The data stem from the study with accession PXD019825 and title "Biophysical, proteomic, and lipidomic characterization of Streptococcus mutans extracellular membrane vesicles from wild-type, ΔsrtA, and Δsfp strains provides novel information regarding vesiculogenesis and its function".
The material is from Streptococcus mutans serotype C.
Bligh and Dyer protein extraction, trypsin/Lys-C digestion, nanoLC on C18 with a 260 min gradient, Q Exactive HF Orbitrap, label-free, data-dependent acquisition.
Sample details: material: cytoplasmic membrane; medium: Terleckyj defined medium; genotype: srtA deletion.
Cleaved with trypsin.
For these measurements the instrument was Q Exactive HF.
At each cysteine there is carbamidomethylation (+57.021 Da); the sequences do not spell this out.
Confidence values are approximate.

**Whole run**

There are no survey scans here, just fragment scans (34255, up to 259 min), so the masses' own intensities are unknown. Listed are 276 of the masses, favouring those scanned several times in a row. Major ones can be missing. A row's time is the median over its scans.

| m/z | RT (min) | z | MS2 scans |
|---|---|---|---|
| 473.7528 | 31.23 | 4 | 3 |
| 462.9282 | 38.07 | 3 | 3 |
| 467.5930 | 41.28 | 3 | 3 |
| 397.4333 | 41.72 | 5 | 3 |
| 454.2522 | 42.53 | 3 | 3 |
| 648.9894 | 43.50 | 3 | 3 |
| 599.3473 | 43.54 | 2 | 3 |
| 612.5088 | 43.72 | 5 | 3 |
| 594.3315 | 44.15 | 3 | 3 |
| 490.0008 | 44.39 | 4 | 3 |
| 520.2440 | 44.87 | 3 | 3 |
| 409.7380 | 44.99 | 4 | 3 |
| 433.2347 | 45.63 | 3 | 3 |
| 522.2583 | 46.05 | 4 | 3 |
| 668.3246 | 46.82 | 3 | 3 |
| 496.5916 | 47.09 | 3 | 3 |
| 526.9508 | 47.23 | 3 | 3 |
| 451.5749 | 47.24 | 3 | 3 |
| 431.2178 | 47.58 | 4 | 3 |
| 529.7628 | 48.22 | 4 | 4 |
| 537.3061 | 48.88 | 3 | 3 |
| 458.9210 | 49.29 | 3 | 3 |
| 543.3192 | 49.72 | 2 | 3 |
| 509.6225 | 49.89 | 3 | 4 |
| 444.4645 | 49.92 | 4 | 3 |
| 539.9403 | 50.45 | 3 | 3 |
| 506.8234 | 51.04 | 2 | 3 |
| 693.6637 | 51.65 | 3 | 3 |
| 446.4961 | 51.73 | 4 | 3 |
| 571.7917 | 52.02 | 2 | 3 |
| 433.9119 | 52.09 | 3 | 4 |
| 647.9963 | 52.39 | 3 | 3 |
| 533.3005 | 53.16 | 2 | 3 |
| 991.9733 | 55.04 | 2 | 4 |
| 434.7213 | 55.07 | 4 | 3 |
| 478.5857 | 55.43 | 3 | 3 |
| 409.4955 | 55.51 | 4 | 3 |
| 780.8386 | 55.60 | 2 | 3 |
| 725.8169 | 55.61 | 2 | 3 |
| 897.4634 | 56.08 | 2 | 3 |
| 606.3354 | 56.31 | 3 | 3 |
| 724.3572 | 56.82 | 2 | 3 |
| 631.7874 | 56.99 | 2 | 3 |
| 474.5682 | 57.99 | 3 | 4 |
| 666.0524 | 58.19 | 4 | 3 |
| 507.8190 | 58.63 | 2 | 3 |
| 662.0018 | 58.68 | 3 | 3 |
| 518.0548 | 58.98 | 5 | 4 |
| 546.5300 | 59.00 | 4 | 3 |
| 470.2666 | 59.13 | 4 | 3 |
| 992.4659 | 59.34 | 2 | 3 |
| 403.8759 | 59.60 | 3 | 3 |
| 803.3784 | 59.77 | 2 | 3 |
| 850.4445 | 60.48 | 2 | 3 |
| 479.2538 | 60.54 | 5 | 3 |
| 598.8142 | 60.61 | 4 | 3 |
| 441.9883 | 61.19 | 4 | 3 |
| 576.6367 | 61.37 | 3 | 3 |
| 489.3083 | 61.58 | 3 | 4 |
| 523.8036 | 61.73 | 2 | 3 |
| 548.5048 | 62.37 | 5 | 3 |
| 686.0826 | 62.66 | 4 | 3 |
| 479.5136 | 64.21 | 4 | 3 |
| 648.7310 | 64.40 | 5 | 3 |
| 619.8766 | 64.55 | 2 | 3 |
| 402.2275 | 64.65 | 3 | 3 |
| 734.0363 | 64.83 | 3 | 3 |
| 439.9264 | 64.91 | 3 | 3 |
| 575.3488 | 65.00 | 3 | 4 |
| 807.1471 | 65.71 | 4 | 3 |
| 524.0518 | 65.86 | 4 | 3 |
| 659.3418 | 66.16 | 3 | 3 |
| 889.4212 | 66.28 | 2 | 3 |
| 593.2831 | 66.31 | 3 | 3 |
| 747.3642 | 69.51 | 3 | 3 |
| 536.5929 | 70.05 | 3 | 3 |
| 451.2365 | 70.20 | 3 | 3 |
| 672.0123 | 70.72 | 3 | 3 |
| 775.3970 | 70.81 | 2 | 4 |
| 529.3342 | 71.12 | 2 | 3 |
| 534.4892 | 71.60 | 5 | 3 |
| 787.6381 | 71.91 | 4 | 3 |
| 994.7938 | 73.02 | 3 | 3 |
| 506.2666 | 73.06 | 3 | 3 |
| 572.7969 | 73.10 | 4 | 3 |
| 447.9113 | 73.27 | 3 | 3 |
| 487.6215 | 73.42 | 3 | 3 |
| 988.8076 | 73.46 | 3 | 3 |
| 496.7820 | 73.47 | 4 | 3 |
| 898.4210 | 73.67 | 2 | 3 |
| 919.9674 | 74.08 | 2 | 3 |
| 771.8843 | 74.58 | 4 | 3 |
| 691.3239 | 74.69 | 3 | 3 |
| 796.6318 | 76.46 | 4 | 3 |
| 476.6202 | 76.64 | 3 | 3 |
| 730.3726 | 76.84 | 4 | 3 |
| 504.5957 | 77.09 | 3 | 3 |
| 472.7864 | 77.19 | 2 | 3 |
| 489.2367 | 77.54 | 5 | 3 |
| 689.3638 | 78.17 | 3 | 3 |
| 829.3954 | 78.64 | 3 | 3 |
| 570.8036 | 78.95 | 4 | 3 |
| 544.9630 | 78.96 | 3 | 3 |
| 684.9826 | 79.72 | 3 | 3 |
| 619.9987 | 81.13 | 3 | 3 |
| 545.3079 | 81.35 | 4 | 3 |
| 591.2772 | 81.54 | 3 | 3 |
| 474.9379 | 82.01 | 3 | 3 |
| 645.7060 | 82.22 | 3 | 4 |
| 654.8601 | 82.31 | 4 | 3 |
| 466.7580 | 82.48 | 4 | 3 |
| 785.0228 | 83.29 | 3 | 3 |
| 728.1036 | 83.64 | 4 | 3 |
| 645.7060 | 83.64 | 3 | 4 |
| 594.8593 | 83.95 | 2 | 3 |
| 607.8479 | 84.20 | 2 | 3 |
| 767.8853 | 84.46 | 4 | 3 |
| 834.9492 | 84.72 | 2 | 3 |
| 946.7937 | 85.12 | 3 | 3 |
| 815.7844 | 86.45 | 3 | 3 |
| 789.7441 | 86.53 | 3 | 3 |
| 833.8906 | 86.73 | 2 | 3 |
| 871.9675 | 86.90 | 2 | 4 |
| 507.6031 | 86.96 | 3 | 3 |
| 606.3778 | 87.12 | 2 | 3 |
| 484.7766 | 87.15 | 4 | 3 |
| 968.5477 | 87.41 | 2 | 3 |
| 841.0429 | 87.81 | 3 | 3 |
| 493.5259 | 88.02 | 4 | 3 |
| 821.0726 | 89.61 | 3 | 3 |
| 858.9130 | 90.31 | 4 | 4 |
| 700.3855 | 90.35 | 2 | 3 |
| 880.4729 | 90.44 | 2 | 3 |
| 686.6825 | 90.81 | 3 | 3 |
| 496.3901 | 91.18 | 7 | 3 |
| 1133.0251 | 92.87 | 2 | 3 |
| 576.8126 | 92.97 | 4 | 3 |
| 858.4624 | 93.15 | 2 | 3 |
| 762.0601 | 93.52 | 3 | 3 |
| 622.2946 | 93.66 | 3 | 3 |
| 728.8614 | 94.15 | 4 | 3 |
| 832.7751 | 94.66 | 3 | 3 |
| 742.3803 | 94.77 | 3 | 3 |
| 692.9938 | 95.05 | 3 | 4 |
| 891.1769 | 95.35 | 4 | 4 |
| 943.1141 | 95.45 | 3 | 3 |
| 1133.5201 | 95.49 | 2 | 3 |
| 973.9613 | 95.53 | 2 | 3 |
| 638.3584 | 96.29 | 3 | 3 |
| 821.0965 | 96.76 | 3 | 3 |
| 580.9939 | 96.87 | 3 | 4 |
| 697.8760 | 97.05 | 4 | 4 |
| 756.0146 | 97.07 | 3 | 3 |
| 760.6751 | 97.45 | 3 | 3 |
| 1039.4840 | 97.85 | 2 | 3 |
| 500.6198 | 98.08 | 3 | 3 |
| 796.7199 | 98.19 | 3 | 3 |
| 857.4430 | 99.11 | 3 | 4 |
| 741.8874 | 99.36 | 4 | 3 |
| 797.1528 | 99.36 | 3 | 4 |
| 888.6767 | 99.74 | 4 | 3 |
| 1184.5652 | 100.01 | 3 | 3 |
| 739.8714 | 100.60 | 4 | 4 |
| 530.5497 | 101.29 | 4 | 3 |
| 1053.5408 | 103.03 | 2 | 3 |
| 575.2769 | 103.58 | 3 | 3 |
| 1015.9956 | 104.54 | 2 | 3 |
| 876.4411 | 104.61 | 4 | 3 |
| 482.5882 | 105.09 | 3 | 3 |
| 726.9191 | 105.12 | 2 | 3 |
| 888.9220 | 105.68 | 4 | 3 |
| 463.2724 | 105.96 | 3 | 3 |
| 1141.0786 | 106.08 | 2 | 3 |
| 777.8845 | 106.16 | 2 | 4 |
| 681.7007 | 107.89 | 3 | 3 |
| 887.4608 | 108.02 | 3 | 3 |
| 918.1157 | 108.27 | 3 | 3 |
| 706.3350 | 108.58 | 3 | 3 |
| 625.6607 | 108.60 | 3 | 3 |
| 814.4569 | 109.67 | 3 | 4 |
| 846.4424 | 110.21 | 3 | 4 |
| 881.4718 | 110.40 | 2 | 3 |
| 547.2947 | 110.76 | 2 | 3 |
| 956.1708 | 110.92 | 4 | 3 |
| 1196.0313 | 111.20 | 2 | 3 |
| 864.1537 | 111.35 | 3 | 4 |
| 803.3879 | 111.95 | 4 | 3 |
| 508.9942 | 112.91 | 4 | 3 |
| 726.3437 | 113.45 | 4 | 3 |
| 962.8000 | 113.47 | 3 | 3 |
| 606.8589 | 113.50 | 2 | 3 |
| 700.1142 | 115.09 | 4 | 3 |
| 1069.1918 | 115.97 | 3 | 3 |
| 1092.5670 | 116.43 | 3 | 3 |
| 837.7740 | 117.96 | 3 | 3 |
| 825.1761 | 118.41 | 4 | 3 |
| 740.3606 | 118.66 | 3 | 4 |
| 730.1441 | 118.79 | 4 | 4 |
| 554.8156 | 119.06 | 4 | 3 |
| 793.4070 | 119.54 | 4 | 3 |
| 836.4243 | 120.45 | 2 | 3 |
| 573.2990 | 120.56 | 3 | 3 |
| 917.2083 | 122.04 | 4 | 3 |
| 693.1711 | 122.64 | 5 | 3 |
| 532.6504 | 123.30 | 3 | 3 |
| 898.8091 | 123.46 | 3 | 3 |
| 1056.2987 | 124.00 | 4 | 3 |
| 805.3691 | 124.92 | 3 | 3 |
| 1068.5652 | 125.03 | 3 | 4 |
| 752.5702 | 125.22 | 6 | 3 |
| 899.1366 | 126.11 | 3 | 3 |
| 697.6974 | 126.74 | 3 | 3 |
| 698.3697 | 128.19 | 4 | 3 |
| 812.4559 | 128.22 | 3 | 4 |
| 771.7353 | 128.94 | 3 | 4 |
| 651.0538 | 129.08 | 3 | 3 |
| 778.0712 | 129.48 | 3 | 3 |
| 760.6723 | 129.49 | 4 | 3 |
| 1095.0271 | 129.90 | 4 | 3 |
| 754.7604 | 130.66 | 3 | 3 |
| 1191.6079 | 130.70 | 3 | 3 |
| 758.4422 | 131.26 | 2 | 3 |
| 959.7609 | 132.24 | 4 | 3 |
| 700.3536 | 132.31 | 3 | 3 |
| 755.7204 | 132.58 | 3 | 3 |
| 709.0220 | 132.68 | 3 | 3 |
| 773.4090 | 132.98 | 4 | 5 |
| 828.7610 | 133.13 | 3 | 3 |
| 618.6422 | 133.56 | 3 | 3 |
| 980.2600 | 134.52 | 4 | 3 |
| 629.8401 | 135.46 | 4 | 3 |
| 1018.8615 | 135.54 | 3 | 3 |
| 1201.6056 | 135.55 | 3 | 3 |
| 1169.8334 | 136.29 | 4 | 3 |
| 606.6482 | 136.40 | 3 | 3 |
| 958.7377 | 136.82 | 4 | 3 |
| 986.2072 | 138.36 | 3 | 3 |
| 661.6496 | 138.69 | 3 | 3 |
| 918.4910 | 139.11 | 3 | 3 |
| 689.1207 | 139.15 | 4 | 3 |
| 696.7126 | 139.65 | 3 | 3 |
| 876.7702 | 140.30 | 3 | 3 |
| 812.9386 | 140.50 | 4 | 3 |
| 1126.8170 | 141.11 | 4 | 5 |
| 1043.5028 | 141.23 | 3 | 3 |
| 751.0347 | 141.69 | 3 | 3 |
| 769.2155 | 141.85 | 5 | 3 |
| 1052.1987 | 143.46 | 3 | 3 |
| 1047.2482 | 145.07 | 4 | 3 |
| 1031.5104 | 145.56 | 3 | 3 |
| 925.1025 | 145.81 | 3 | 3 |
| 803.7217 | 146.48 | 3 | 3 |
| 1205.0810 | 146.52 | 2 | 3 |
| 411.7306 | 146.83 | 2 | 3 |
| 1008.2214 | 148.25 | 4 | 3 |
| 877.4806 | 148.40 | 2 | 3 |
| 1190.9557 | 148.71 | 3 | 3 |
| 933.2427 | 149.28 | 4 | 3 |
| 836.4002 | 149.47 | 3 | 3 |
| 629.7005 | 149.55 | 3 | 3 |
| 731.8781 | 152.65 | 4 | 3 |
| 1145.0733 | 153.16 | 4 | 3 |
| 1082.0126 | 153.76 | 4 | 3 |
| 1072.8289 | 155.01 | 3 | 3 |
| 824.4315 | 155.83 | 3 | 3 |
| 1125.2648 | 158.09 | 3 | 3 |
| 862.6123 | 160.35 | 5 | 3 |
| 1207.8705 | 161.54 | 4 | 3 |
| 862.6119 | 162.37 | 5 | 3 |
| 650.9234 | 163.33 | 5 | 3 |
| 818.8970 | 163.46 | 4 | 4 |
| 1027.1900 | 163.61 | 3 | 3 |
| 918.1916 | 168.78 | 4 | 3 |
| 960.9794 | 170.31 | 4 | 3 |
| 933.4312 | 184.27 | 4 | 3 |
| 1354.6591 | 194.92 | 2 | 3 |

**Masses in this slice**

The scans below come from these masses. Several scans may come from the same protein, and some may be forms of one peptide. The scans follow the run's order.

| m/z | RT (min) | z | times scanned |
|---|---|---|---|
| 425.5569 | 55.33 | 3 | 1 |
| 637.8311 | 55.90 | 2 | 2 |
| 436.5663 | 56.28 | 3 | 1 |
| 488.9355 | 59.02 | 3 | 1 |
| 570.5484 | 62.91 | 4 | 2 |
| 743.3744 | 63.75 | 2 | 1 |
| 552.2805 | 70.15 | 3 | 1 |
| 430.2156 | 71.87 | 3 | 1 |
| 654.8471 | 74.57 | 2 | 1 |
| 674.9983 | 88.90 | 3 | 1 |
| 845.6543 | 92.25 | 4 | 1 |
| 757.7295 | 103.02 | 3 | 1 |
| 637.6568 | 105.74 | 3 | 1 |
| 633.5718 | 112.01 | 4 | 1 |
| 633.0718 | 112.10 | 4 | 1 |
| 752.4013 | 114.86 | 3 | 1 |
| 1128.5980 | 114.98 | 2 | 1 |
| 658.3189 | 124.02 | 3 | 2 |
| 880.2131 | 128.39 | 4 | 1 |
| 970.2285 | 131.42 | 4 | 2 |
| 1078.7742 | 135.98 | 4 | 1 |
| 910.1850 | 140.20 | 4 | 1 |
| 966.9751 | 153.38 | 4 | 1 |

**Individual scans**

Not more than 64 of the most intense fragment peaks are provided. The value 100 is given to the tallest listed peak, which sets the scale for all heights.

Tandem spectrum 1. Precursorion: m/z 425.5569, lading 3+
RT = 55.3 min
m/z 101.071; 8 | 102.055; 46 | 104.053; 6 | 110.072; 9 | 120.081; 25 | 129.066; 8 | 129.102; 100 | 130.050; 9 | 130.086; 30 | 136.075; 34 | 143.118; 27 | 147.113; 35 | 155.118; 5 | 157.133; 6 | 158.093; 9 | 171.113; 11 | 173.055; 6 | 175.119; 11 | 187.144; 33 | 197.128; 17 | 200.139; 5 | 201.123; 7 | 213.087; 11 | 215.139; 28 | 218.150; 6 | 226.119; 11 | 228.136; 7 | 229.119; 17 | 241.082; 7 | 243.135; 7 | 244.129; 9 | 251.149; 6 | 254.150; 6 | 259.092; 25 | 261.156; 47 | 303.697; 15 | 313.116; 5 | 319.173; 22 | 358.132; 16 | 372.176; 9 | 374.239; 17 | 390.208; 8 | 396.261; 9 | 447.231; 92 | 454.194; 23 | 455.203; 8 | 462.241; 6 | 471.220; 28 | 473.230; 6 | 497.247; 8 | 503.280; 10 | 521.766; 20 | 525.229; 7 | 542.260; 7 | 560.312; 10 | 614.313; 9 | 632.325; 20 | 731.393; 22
Peak labels: 102.055 imm(E), 158.093 y1-NH3+, 175.119 y1+, 187.144 a2+, 197.128 b2-H2O+, 215.139 b2+, 319.173 y3+, 372.176 internal-LEE, 390.208 y4+, 447.231 y5+, 473.230 b4+, 521.766 y10-H2O++, 560.312 y6+
Proposed peptides: {"TLEELEIGASGR": "99%"}
From: Cysteine--tRNA ligase (cysS, Q8DWA9)

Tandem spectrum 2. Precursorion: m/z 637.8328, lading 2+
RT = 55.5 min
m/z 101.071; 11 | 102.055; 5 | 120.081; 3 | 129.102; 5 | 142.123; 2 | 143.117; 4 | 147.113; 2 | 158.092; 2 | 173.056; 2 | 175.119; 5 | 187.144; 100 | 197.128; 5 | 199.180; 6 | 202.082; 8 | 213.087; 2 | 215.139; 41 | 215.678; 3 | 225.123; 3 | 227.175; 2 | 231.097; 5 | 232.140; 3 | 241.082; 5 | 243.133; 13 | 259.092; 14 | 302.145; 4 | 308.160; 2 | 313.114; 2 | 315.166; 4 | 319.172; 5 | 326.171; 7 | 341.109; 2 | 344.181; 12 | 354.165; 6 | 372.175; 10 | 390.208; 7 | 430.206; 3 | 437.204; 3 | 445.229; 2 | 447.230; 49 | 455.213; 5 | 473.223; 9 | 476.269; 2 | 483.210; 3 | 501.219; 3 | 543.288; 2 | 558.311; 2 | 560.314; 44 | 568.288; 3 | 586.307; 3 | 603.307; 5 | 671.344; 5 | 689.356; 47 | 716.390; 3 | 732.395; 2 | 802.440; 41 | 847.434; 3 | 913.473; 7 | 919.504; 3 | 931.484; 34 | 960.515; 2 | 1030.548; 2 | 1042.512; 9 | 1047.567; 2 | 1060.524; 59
Same neutral mass as scan 1, at another charge and at about the same time. Shared peaks include that scan's b2+, b4+, y1+, y3+, y4+, y5+ and y6+.
Peak labels: 102.055 imm(E), 158.092 y1-NH3+, 175.119 y1+, 187.144 a2+, 197.128 b2-H2O+, 215.139 b2+, 225.123 internal-LE-H2O, 231.097 internal-EE-CO, 232.140 y2+, 241.082 internal-EE-H2O, 243.133 internal-LE, 259.092 internal-EE, 302.145 y3-NH3+, 319.172 y3+, 326.171 b3-H2O+, 344.181 b3+, 354.165 internal-LEE-H2O, 372.175 internal-LEE, 390.208 y4+, 430.206 y5-NH3+, 445.229 a4+, 447.230 y5+, 455.213 b4-H2O+, 473.223 b4+, 501.219 internal-EELE, 543.288 y6-NH3+, 558.311 a5+, 560.314 y6+, 586.307 b5+, 671.344 y7-H2O+, 689.356 y7+, 802.440 y8+, 913.473 y9-H2O+, 931.484 y9+, 1042.512 y10-H2O+, 1060.524 y10+
Proposed peptides: {"TLEELEIGASGR": "99%"}
From: Cysteine--tRNA ligase (cysS, Q8DWA9)

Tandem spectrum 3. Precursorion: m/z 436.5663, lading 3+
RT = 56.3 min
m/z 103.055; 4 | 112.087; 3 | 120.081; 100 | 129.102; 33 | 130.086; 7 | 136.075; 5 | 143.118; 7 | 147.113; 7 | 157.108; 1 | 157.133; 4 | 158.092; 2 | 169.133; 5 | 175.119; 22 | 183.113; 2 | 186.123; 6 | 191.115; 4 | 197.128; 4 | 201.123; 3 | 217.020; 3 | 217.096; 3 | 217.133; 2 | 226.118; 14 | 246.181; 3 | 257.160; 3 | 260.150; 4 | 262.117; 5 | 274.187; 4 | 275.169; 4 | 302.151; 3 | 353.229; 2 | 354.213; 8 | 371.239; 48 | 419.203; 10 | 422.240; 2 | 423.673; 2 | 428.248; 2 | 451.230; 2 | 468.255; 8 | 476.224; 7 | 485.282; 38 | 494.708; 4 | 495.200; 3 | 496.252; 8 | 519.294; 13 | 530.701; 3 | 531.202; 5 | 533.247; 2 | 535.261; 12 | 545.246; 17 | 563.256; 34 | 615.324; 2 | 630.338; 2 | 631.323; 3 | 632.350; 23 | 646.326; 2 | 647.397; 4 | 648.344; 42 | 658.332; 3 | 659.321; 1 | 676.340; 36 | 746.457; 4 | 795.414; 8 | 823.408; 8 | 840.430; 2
Peak labels: 112.087 imm(R-NH3), 120.081 imm(F), 157.108 y1-H2O+, 158.092 y1-NH3+, 169.133 internal-PV-CO, 175.119 y1+, 183.113 internal-SL-H2O, 186.123 y3++, 197.128 internal-PV, 201.123 internal-SL, 257.160 y2-NH3+, 262.117 internal-FN, 274.187 y2+, 353.229 y3-H2O+, 354.213 y3-NH3+, 371.239 y3+, 419.203 b3+, 468.255 y4-NH3+, 476.224 b4+, 485.282 y4+, 535.261 a5+, 545.246 b5-H2O+, 563.256 b5+, 615.324 y5-NH3+, 632.350 y5+, 648.344 a6+, 658.332 b6-H2O+, 676.340 b6+, 795.414 a7+, 823.408 b7+
Proposed peptides: {"RFDGSLFNPVR": "99%"}
From: Type-2 restriction enzyme (SMU_506, Q8DVI2)
Likely also present: KAIDKLTDIVKPFGAK [z=4] - 147.113 y1+, 275.169 y3+, 422.240 y4+, 428.248 b4+, 519.294 y5+, 746.457 y7+

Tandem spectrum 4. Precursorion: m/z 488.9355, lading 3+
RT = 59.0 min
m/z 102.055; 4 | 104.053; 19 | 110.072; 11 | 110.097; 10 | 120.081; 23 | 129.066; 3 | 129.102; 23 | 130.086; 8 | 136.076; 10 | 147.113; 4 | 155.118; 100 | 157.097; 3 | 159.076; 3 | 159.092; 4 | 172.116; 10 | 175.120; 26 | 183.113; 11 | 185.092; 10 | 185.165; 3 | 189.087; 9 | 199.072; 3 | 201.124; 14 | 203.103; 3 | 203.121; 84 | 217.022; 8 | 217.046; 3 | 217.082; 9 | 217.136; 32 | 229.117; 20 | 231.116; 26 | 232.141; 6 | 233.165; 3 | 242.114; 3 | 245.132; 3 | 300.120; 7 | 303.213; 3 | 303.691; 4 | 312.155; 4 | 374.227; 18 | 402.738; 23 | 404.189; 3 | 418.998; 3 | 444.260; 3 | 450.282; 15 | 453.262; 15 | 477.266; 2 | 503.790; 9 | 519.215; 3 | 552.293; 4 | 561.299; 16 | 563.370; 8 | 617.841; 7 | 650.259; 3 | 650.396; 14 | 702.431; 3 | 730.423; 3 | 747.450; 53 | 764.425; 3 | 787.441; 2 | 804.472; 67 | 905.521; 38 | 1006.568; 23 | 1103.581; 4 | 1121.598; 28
Peak labels: 104.053 imm(M), 120.081 imm(F), 157.097 internal-PS-CO, 159.076 internal-TG, 175.120 y1+, 183.113 internal-SL-H2O, 185.092 internal-PS, 189.087 internal-DT-CO, 199.072 internal-DT-H2O, 201.124 internal-SL, 203.103 internal-TT, 203.121 a2+, 217.082 internal-DT, 217.136 internal-MI-CO, 229.117 internal-ID, 231.116 b2+, 242.114 internal-GPS, 245.132 internal-MI, 303.213 y2+, 374.227 y6++, 402.738 y7++, 444.260 y8-H2O++, 450.282 y3+, 453.262 y8++, 503.790 y9++, 552.293 y10-H2O++, 561.299 y10++, 563.370 y4+, 617.841 y11++, 650.396 y5+, 730.423 y6-NH3+, 747.450 y6+, 787.441 y7-NH3+, 804.472 y7+, 905.521 y8+, 1006.568 y9+, 1103.581 y10-H2O+, 1121.598 y10+
Proposed peptides: {"VMIDTTGPSLFKR": "99%"}
From: THUMP domain-containing protein (SMU_472, Q8DVL0)

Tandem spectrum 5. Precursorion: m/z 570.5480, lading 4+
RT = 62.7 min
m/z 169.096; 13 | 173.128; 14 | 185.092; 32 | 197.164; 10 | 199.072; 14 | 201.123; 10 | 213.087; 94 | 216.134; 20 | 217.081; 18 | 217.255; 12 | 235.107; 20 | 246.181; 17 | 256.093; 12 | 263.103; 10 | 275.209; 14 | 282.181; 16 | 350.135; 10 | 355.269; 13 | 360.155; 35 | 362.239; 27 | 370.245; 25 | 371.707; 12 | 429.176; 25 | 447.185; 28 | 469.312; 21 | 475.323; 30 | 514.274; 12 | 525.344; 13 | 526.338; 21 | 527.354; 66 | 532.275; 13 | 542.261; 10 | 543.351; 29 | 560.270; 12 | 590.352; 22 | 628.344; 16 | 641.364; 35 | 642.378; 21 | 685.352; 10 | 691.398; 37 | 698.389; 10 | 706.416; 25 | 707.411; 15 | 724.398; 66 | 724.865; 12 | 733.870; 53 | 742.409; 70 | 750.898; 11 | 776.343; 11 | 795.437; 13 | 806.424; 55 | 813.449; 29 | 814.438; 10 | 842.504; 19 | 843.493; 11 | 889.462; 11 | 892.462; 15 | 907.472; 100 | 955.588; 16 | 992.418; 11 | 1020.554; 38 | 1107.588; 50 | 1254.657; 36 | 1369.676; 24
Peak labels: 169.096 internal-AP, 173.128 internal-SL-CO, 185.092 internal-PD-CO, 199.072 internal-DT-H2O, 201.123 internal-SL, 213.087 internal-PD, 216.134 internal-SK, 217.081 internal-DT, 235.107 internal-FS, 263.103 internal-DF, 275.209 y2+, 350.135 internal-DFS, 360.155 internal-PDF, 362.239 y3+, 370.245 b3+, 371.707 b7++, 447.185 internal-PDFS, 469.312 b4+, 475.323 y4+, 526.338 b5+, 560.270 internal-PDFSL, 590.352 y5+, 641.364 b6+, 685.352 y12++, 691.398 y6+, 724.398 b7-H2O+, 724.865 y13-H2O++, 733.870 y13++, 742.409 b7+, 795.437 b8-H2O+, 806.424 y7+, 813.449 b8+, 889.462 y8-H2O+, 907.472 y8+, 1020.554 y9+, 1107.588 y10+, 1254.657 y11+, 1369.676 y12+
Proposed peptides: {"KLQVGDTAPDFSLTDTDLSKK": "99%"}
From: Thiol peroxidase (tpx, Q8DUK3)

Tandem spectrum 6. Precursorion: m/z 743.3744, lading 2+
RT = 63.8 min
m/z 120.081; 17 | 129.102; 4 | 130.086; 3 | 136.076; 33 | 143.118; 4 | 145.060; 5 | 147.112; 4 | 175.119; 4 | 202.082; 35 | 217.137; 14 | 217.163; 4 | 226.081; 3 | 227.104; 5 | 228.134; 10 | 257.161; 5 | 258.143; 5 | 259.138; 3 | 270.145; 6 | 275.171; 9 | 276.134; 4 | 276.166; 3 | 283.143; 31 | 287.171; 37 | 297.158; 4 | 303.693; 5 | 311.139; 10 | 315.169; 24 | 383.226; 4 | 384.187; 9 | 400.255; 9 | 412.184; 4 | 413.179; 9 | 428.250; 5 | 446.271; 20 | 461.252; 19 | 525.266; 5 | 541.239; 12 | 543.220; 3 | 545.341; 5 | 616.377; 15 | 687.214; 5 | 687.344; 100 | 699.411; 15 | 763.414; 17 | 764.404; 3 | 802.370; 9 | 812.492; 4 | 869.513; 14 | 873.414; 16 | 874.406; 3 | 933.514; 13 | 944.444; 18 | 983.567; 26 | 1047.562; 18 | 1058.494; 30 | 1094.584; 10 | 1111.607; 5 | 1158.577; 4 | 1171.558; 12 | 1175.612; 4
Peak labels: 129.102 y1-H2O+, 130.086 y1-NH3+, 145.060 b2+, 147.112 y1+, 202.082 b3+, 227.104 internal-PE, 228.134 internal-LN, 257.161 y2-H2O+, 258.143 y2-NH3+, 275.171 y2+, 287.171 a4+, 297.158 b4-H2O+, 315.169 b4+, 400.255 a5+, 413.179 internal-PEW, 428.250 b5+, 461.252 y3+, 525.266 b6-NH3+, 541.239 internal-PEWQ, 687.344 y5+, 802.370 y6+, 873.414 y7+, 944.444 y8+, 1058.494 y9+, 1171.558 y10+
Proposed peptides: {"SGGLLNAADPEWQK": "90%"}
From: Urocanate reductase (urdA, Q8DW88)
Likely also present: YFQNGIM[Oxidation]AVGLTR [z=2] - 175.119 y1+, 276.166 y2+, 311.139 b2+, 446.271 y4+, 545.341 y5+, 616.377 y6+, 763.414 y7+, 933.514 y9+, 1047.562 y10+, 1175.612 y11+

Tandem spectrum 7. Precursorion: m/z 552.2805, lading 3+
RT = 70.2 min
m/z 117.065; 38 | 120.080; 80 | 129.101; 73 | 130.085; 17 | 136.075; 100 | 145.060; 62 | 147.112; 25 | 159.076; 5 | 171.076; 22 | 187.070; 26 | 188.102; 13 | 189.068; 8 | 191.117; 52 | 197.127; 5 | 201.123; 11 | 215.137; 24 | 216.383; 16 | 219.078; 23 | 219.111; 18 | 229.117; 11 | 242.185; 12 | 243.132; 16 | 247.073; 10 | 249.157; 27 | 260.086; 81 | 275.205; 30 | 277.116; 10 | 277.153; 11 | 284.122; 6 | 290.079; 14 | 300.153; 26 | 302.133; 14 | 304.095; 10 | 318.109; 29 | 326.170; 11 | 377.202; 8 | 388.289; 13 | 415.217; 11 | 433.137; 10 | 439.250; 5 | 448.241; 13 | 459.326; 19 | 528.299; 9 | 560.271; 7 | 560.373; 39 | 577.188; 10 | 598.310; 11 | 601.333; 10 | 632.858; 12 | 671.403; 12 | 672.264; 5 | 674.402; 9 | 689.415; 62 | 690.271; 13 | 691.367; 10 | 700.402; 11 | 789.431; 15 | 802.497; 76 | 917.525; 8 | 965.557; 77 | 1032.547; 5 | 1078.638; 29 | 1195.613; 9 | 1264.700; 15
Peak labels: 117.065 a2+, 129.101 y1-H2O+, 130.085 y1-NH3+, 136.075 imm(Y), 145.060 b2+, 147.112 y1+, 159.076 internal-GE-CO, 187.070 internal-GE, 189.068 internal-MG, 215.137 internal-EL-CO, 219.078 internal-DM-CO, 242.185 internal-LK, 243.132 internal-EL, 247.073 internal-DM, 249.157 internal-LY-CO, 260.086 b3+, 275.205 y2+, 277.153 internal-LY, 284.122 internal-ETA-H2O, 300.153 internal-GEL, 302.133 internal-ETA, 304.095 internal-GDM, 318.109 internal-MGE, 388.289 y3+, 415.217 internal-LETA, 433.137 internal-DMGE, 459.326 y4+, 560.373 y5+, 577.188 b6+, 632.858 y11++, 671.403 y6-H2O+, 672.264 b7-H2O+, 689.415 y6+, 690.271 b7+, 802.497 y7+, 965.557 y8+, 1078.638 y9+, 1264.700 y11+
Proposed peptides: {"SGDMGELYLETALKK": "90%"}
From: Type-2 restriction enzyme (SMU_506, Q8DVI2)

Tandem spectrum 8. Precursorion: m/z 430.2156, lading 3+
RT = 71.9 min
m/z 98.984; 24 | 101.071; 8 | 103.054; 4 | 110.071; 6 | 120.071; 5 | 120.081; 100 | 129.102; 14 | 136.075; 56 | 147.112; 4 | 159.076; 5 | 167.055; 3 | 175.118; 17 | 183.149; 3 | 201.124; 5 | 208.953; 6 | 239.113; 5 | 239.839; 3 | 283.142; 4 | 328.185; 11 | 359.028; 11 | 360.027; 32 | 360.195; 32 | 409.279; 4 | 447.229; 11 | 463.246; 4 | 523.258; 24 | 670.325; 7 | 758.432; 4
Peak labels: 101.071 imm(Q), 120.081 imm(F), 136.075 imm(Y), 175.118 y1+, 328.185 b3+, 360.195 y3+, 523.258 y4+, 670.325 y5+
Proposed peptides: {"VDLYQFYGQR": "99%"}
From: THUMP domain-containing protein (SMU_472, Q8DVL0)

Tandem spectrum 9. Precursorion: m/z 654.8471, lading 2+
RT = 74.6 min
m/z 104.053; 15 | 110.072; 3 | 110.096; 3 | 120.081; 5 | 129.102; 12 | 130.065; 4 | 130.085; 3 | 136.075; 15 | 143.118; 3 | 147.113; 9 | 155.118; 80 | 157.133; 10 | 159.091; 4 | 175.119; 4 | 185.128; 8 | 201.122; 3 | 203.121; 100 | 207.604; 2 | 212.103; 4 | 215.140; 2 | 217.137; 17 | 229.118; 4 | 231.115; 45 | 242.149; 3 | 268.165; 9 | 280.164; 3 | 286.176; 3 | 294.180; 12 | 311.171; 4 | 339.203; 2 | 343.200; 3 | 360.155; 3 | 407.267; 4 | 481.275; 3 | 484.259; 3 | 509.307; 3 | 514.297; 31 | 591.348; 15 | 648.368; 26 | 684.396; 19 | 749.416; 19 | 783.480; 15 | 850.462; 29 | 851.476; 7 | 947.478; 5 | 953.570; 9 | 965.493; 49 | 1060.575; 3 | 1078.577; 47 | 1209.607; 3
Against scan 4, this peptide measures about 156.11 Da lighter. Recurring here: that scan's b2+. Moved by the same mass: scan 4's y2+ to 147.113 (y1+ here), y3+ to 294.180 (y2+ here), y4+ to 407.267 (y3+ here), y6+ to 591.348 (y5+ here), y7+ to 648.368 (y6+ here).
Peak labels: 104.053 imm(M), 120.081 imm(F), 129.102 y1-H2O+, 130.085 y1-NH3+, 147.113 y1+, 201.122 internal-SL, 203.121 a2+, 229.118 internal-ID, 231.115 b2+, 294.180 y2+, 360.155 internal-MID, 407.267 y3+, 591.348 y5+, 648.368 y6+, 749.416 y7+, 850.462 y8+, 947.478 y9-H2O+, 965.493 y9+, 1060.575 y10-H2O+, 1078.577 y10+, 1209.607 y11+
Proposed peptides: {"VMIDTTGPSLFK": "99%"}
From: THUMP domain-containing protein (SMU_472, Q8DVL0)

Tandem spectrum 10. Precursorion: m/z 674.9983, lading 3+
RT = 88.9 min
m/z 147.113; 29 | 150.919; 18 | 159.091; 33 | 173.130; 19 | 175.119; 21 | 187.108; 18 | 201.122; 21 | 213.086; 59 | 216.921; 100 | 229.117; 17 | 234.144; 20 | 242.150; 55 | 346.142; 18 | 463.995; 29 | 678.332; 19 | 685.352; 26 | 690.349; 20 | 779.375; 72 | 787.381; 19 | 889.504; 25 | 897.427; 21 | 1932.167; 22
Peak labels: 147.113 y1+, 234.144 y2+, 242.150 b2+, 678.332 y6+, 685.352 b7+, 779.375 y7+, 897.427 b9+
Proposed peptides: {"LQVGDTAPDFSLTDTDLSK": "90%"}
From: Thiol peroxidase (tpx, Q8DUK3)

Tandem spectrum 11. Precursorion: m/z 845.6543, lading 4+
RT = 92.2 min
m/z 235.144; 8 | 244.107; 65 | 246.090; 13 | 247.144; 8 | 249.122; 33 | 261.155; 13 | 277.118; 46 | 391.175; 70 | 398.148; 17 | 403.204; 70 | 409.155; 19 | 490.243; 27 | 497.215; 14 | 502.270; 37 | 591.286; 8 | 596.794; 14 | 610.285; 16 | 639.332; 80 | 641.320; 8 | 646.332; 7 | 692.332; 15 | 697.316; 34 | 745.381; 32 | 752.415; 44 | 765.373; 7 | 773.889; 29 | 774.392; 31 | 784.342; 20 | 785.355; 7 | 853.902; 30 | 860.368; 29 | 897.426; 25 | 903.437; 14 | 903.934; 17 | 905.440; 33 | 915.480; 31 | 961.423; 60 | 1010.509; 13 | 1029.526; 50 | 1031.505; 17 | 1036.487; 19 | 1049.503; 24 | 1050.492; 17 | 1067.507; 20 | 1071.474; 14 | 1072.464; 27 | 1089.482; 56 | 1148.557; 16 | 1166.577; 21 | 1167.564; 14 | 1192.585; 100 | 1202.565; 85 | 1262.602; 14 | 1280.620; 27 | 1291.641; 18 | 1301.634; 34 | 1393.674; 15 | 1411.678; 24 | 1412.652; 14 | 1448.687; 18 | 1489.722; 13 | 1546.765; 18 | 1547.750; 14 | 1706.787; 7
Peak labels: 246.090 internal-NM, 247.144 internal-FV, 249.122 a2+, 277.118 b2+, 403.204 y4+, 409.155 internal-NMY, 502.270 y5+, 591.286 internal-PIHEN, 596.794 y10++, 639.332 y6+, 646.332 y11++, 692.332 internal-PIHENT, 745.381 y13++, 752.415 y7+, 765.373 y14-NH3++, 773.889 y14++, 774.392 y14++ isotope, 853.902 y15++, 903.437 y16++, 903.934 y16++ isotope, 915.480 y8+, 1029.526 y9+, 1049.503 b9-H2O+, 1050.492 y18++, 1067.507 b9+, 1148.557 b10-H2O+, 1166.577 b10+, 1192.585 y10+, 1262.602 b11-H2O+, 1280.620 b11+, 1291.641 y11+, 1393.674 b12-H2O+, 1411.678 b12+, 1546.765 y14+, 1706.787 y15+
Proposed peptides: {"EFVPIHENTVNMYVCGPTVYNYIHVGNGR": "99%"}
From: Cysteine--tRNA ligase (cysS, Q8DWA9)

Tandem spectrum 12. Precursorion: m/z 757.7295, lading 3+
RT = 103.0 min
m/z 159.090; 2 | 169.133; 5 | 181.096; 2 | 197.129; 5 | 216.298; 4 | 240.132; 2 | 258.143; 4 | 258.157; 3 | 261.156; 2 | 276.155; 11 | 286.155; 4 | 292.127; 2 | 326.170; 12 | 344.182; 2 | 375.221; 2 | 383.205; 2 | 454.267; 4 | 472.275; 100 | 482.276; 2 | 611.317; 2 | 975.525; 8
Peak labels: 611.317 y11++, 975.525 y9+
Proposed peptides: {"QILDAPGVNAAVM[Oxidation]PGSEFLLGR": "60%"}
From: Urocanate reductase (urdA, Q8DW88), if the peptide is right

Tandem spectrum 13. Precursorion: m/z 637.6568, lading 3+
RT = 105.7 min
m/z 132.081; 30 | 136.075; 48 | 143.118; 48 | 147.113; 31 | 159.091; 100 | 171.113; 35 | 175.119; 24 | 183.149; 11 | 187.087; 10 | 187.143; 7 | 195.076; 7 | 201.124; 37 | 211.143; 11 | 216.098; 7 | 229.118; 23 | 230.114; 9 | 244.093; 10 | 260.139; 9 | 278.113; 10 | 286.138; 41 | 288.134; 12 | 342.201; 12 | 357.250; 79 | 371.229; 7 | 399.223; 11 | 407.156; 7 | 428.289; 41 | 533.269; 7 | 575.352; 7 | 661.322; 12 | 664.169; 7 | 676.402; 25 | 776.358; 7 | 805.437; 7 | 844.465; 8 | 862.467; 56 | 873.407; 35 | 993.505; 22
Peak labels: 136.075 imm(Y), 143.118 a2+, 147.113 y1+, 171.113 b2+, 183.149 internal-PL-CO, 201.124 internal-DI-CO, 211.143 internal-PL, 216.098 internal-NE-CO, 229.118 internal-DI, 244.093 internal-NE, 278.113 internal-YN, 286.138 b3+, 342.201 internal-DIL, 357.250 y3+, 371.229 a4+, 399.223 b4+, 407.156 internal-YNE, 428.289 y4+, 575.352 y5+, 676.402 y6+, 805.437 y7+, 862.467 y8+, 993.505 y9+
Proposed peptides: {"AVDILYNEMGETFAPLK": "99%"}
From: THUMP domain-containing protein (SMU_472, Q8DVL0)

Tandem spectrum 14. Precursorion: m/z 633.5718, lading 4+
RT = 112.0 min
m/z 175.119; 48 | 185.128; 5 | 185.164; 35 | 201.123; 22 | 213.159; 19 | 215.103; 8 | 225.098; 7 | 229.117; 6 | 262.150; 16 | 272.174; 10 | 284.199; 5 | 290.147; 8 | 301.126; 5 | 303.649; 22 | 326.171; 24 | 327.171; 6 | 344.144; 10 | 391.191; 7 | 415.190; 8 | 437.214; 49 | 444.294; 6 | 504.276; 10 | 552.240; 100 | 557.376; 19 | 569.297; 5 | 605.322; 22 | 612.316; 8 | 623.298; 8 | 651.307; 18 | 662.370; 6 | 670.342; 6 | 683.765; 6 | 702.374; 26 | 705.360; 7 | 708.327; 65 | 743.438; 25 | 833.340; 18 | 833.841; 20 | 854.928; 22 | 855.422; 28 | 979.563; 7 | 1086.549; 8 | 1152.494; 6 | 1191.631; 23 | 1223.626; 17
Peak labels: 175.119 y1+, 185.128 internal-LA, 185.164 a2+, 201.123 internal-DL-CO, 213.159 b2+, 215.103 internal-VD, 229.117 internal-DL, 290.147 y2+, 344.144 internal-DLD, 437.214 y3+, 552.240 y4+, 612.316 b11++, 651.307 y5+, 705.360 b12++, 708.327 y6+, 854.928 b15++, 855.422 b15++ isotope, 1223.626 b11+
Proposed peptides: {"VLTDKDLDSVHWLADIGVDFDR picked at isotope +2": "99%"}
From: Urocanate reductase (urdA, Q8DW88)

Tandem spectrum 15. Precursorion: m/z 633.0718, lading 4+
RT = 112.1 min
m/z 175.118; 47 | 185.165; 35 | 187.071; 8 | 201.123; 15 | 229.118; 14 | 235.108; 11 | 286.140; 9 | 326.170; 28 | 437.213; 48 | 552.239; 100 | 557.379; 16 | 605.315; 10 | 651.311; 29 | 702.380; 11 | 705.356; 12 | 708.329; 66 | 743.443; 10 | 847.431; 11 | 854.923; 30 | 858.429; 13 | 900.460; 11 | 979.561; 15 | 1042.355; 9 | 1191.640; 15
Peak labels: 175.118 y1+, 185.165 a2+, 187.071 internal-AD, 201.123 internal-DL-CO, 229.118 internal-DL, 286.140 internal-DIG, 437.213 y3+, 552.239 y4+, 651.311 y5+, 705.356 b12++, 708.329 y6+, 854.923 b15++, 900.460 b8+
Proposed peptides: {"VLTDKDLDSVHWLADIGVDFDR": "90%"}
From: Urocanate reductase (urdA, Q8DW88)

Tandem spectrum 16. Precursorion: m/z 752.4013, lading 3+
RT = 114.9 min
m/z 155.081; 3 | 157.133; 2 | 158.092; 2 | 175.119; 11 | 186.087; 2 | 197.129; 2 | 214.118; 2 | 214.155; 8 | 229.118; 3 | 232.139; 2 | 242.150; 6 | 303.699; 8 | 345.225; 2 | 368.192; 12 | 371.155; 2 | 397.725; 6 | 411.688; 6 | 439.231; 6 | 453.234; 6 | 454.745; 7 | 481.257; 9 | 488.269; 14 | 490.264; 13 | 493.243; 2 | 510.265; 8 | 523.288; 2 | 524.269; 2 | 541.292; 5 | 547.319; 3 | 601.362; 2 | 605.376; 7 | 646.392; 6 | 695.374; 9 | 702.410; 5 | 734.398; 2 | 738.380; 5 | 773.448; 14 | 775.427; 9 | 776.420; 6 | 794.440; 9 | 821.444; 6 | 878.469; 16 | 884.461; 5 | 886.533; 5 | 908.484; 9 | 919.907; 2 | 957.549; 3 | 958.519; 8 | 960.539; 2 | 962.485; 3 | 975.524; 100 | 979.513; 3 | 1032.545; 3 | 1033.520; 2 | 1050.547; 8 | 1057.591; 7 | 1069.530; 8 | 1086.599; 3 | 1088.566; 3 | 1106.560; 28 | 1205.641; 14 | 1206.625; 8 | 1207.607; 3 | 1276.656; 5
Peak labels: 155.081 internal-PG, 158.092 y1-NH3+, 175.119 y1+, 186.087 internal-NA, 214.118 internal-VN, 214.155 a2+, 229.118 internal-LD, 232.139 y2+, 242.150 b2+, 345.225 y3+, 368.192 internal-PGVN, 371.155 internal-PGSE, 439.231 internal-PGVNA, 453.234 b4-NH3+, 488.269 y9++, 510.265 internal-PGVNAA, 523.288 b5-H2O+, 524.269 b5-NH3+, 541.292 b5+, 605.376 y5+, 695.374 b7+, 776.420 b8-H2O+, 794.440 b8+, 821.444 y7+, 878.469 y8+, 884.461 y18-H2O++, 908.484 b9+, 962.485 b10-NH3+, 975.524 y9+, 979.513 b10+, 1032.545 b11-H2O+, 1033.520 b11-NH3+, 1050.547 b11+, 1088.566 y10-H2O+, 1106.560 y10+, 1205.641 y11+, 1276.656 y12+
Proposed peptides: {"QILDAPGVNAAVMPGSEFLLGR": "99%"}
From: Urocanate reductase (urdA, Q8DW88)

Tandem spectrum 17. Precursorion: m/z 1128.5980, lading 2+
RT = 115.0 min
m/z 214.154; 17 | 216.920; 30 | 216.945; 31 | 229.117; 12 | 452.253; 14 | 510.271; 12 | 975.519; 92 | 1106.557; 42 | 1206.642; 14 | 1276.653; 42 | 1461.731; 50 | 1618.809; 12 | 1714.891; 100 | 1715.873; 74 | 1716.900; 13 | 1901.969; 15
Peak labels: 214.154 a2+, 229.117 internal-LD, 452.253 b4-H2O+, 975.519 y9+, 1106.557 y10+, 1276.653 y12+, 1461.731 y14+, 1714.891 y17+
Proposed peptides: {"QILDAPGVNAAVMPGSEFLLGR picked at isotope +1": "60%"}
From: Urocanate reductase (urdA, Q8DW88), if the peptide is right

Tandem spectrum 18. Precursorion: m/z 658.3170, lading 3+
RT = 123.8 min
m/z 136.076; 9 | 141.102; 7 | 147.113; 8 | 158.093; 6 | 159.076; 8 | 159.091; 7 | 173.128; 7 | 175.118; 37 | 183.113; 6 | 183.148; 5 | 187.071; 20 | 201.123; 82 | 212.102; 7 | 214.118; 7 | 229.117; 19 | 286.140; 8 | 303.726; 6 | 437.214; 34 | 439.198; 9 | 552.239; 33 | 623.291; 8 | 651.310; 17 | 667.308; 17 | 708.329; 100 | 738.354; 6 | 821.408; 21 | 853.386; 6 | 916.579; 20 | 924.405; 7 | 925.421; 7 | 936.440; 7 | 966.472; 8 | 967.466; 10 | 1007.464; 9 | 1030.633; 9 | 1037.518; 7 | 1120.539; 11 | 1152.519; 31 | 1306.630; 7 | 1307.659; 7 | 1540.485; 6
Relative to scan 15, the neutral mass is about 556.33 Da lighter. Shared peaks include scan 15's y1+, y3+, y4+, y5+ and y6+.
Peak labels: 158.093 y1-NH3+, 159.076 internal-AD-CO, 159.091 imm(W), 175.118 y1+, 187.071 internal-AD, 201.123 a2+, 229.117 b2+, 286.140 internal-DIG, 437.214 y3+, 552.239 y4+, 651.310 y5+, 667.308 b6+, 708.329 y6+, 821.408 y7+, 853.386 b7+, 936.440 y8+, 966.472 b8+, 1007.464 y9+, 1037.518 b9+, 1152.519 b10+, 1306.630 y11+
Proposed peptides: {"DLDSVHWLADIGVDFDR": "99%"}
From: Urocanate reductase (urdA, Q8DW88)

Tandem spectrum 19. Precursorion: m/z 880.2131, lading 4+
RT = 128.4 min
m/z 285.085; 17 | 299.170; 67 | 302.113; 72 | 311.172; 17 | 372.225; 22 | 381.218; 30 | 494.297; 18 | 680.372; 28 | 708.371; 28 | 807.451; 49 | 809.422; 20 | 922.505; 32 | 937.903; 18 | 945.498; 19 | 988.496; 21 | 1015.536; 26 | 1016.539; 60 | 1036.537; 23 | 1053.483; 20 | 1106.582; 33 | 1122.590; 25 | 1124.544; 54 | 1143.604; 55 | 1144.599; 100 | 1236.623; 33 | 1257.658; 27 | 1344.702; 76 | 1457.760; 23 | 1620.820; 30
Peak labels: 311.172 b3-H2O+, 381.218 y3+, 494.297 y4+, 680.372 y5+, 708.371 b14-NH3++, 809.422 y6+, 922.505 y7+, 1106.582 y30+++
Proposed peptides: {"ISQADGVIIATPEHNHTIPSSLNSLLEWLSFK": "60%"}
From: Urocanate reductase (urdA, Q8DW88), if the peptide is right

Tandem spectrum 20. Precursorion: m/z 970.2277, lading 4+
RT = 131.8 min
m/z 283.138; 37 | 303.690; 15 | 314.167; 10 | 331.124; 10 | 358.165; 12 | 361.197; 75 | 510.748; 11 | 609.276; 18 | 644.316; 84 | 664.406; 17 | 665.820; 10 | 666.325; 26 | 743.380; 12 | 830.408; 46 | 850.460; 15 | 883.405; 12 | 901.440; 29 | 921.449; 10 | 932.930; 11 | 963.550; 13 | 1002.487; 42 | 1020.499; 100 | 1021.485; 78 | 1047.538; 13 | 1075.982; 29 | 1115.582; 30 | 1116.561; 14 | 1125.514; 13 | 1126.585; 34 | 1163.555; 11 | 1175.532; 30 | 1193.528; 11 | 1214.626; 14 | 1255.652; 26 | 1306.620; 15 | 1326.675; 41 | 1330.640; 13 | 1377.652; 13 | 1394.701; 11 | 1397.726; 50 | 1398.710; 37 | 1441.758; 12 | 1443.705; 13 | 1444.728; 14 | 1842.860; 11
Peak labels: 283.138 internal-PAN, 664.406 y5+, 850.460 y7+, 901.440 b17-H2O++, 921.449 y16++, 963.550 y8+, 1020.499 y18-H2O++, 1163.555 b32+++, 1175.532 b22-NH3++, 1255.652 y10+, 1326.675 y11+, 1397.726 y12+
Proposed peptides: {"TFPANPGEAHNLSELIQTDEDSIAAEYLADFKELK picked at isotope +1": "50%"}
From: Urocanate reductase (urdA, Q8DW88), if the peptide is right

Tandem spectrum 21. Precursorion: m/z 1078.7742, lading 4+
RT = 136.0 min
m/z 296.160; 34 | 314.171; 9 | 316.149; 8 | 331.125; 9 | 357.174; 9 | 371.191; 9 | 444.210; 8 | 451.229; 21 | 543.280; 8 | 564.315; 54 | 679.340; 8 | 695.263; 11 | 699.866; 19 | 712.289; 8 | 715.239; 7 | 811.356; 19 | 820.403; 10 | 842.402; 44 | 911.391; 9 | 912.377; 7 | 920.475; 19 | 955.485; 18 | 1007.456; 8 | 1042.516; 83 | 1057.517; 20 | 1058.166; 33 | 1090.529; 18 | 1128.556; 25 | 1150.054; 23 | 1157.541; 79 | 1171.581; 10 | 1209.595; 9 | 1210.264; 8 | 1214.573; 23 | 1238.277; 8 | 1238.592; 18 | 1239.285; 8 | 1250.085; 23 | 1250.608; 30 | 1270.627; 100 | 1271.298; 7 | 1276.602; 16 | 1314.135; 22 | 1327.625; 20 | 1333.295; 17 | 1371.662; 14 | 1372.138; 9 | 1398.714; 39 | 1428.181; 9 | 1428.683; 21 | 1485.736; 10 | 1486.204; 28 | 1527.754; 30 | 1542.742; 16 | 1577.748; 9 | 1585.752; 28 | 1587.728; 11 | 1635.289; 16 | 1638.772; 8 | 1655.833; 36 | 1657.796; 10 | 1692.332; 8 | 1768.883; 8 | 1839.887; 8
Peak labels: none
Proposed peptides: no reliable match

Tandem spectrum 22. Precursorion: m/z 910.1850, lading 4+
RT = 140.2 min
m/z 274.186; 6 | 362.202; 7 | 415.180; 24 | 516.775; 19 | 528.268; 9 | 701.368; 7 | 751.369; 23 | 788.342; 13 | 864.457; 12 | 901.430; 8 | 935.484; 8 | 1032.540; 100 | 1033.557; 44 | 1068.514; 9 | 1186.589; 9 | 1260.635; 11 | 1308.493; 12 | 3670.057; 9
Peak labels: 362.202 y3+, 415.180 b4+, 516.775 y9++, 528.268 b5+, 751.369 y6+, 788.342 b7+, 864.457 y7+, 901.430 b8+, 935.484 y8+, 1032.540 y9+, 1068.514 b10-H2O+, 1260.635 y11+
Proposed peptides: {"ADIDIMEIANVPMFNETEDQTDLPAIQNFNTK": "90%"}
From: Urocanate reductase (urdA, Q8DW88)

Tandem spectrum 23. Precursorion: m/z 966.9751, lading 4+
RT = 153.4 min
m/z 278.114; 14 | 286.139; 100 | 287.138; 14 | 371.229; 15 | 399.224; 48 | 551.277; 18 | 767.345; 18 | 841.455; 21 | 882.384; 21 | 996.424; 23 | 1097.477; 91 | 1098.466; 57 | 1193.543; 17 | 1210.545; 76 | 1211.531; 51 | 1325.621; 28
Peak labels: 278.114 internal-YN, 286.139 b3+, 371.229 a4+, 399.224 b4+, 551.277 y4+, 767.345 y6+, 882.384 y7+, 996.424 y8+, 1097.477 y9+, 1193.543 y10-NH3+, 1210.545 y10+
Proposed peptides: {"AVDILYNEMGETFAPLKTWSQFILTNDTDFEQK": "90%"}
From: THUMP domain-containing protein (SMU_472, Q8DVL0)

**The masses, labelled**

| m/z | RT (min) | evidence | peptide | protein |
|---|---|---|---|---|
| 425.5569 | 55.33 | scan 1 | TLEELEIGASGR | cysS |
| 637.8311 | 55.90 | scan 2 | TLEELEIGASGR | cysS |
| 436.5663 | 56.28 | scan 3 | RFDGSLFNPVR | Type-2 restriction enzyme (Q8DVI2) |
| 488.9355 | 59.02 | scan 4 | VMIDTTGPSLFKR | THUMP domain-containing protein (Q8DVL0) |
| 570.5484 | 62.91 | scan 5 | KLQVGDTAPDFSLTDTDLSKK | tpx |
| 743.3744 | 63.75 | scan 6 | SGGLLNAADPEWQK | urdA |
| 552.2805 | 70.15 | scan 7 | SGDMGELYLETALKK | Type-2 restriction enzyme (Q8DVI2) |
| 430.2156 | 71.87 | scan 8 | VDLYQFYGQR | THUMP domain-containing protein (Q8DVL0) |
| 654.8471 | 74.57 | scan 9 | VMIDTTGPSLFK | THUMP domain-containing protein (Q8DVL0) |
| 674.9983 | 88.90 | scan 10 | LQVGDTAPDFSLTDTDLSK | tpx |
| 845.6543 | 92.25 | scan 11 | EFVPIHENTVNMYVCGPTVYNYIHVGNGR | cysS |
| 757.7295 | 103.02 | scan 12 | QILDAPGVNAAVM[Oxidation]PGSEFLLGR (uncertain) | urdA, if the peptide is right |
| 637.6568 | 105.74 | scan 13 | AVDILYNEMGETFAPLK | THUMP domain-containing protein (Q8DVL0) |
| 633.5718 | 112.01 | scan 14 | VLTDKDLDSVHWLADIGVDFDR picked at isotope +2 | urdA |
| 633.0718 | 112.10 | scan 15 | VLTDKDLDSVHWLADIGVDFDR | urdA |
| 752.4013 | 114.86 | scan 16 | QILDAPGVNAAVMPGSEFLLGR | urdA |
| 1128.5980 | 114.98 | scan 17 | QILDAPGVNAAVMPGSEFLLGR picked at isotope +1 (uncertain) | urdA, if the peptide is right |
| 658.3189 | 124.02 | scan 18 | DLDSVHWLADIGVDFDR | urdA |
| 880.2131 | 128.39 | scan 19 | ISQADGVIIATPEHNHTIPSSLNSLLEWLSFK (uncertain) | urdA, if the peptide is right |
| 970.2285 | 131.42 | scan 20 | TFPANPGEAHNLSELIQTDEDSIAAEYLADFKELK picked at isotope +1 (uncertain) | urdA, if the peptide is right |
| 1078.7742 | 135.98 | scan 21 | unassigned | - |
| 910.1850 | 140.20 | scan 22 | ADIDIMEIANVPMFNETEDQTDLPAIQNFNTK | urdA |
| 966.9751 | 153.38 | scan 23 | AVDILYNEMGETFAPLKTWSQFILTNDTDFEQK | THUMP domain-containing protein (Q8DVL0) |

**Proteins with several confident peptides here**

- Scans 1, 2 and 11: 2 peptides of Cysteine--tRNA ligase (cysS, Q8DWA9). These scans cover residues 14-42 and 158-169 of its 447 residues.
- Scans 3 and 7: 2 peptides of Type-2 restriction enzyme (SMU_506, Q8DVI2). These scans cover residues 173-187 and 221-231 of its 312 residues.
- Scans 4, 8, 9, 13 and 23: 5 peptides of THUMP domain-containing protein (SMU_472, Q8DVL0). These scans cover residues 155-167, 319-351 and 369-378 of its 384 residues.
- Scans 5 and 10: 2 peptides of Thiol peroxidase (tpx, Q8DUK3). These scans cover residues 15-35 of its 161 residues.
- Scans 6, 14, 15, 16, 18 and 22: 5 peptides of Urocanate reductase (urdA, Q8DW88). These scans cover residues 31-62, 124-145, 342-355 and 437-458 of its 803 residues. Scans 12, 17, 19 and 20 may belong here too.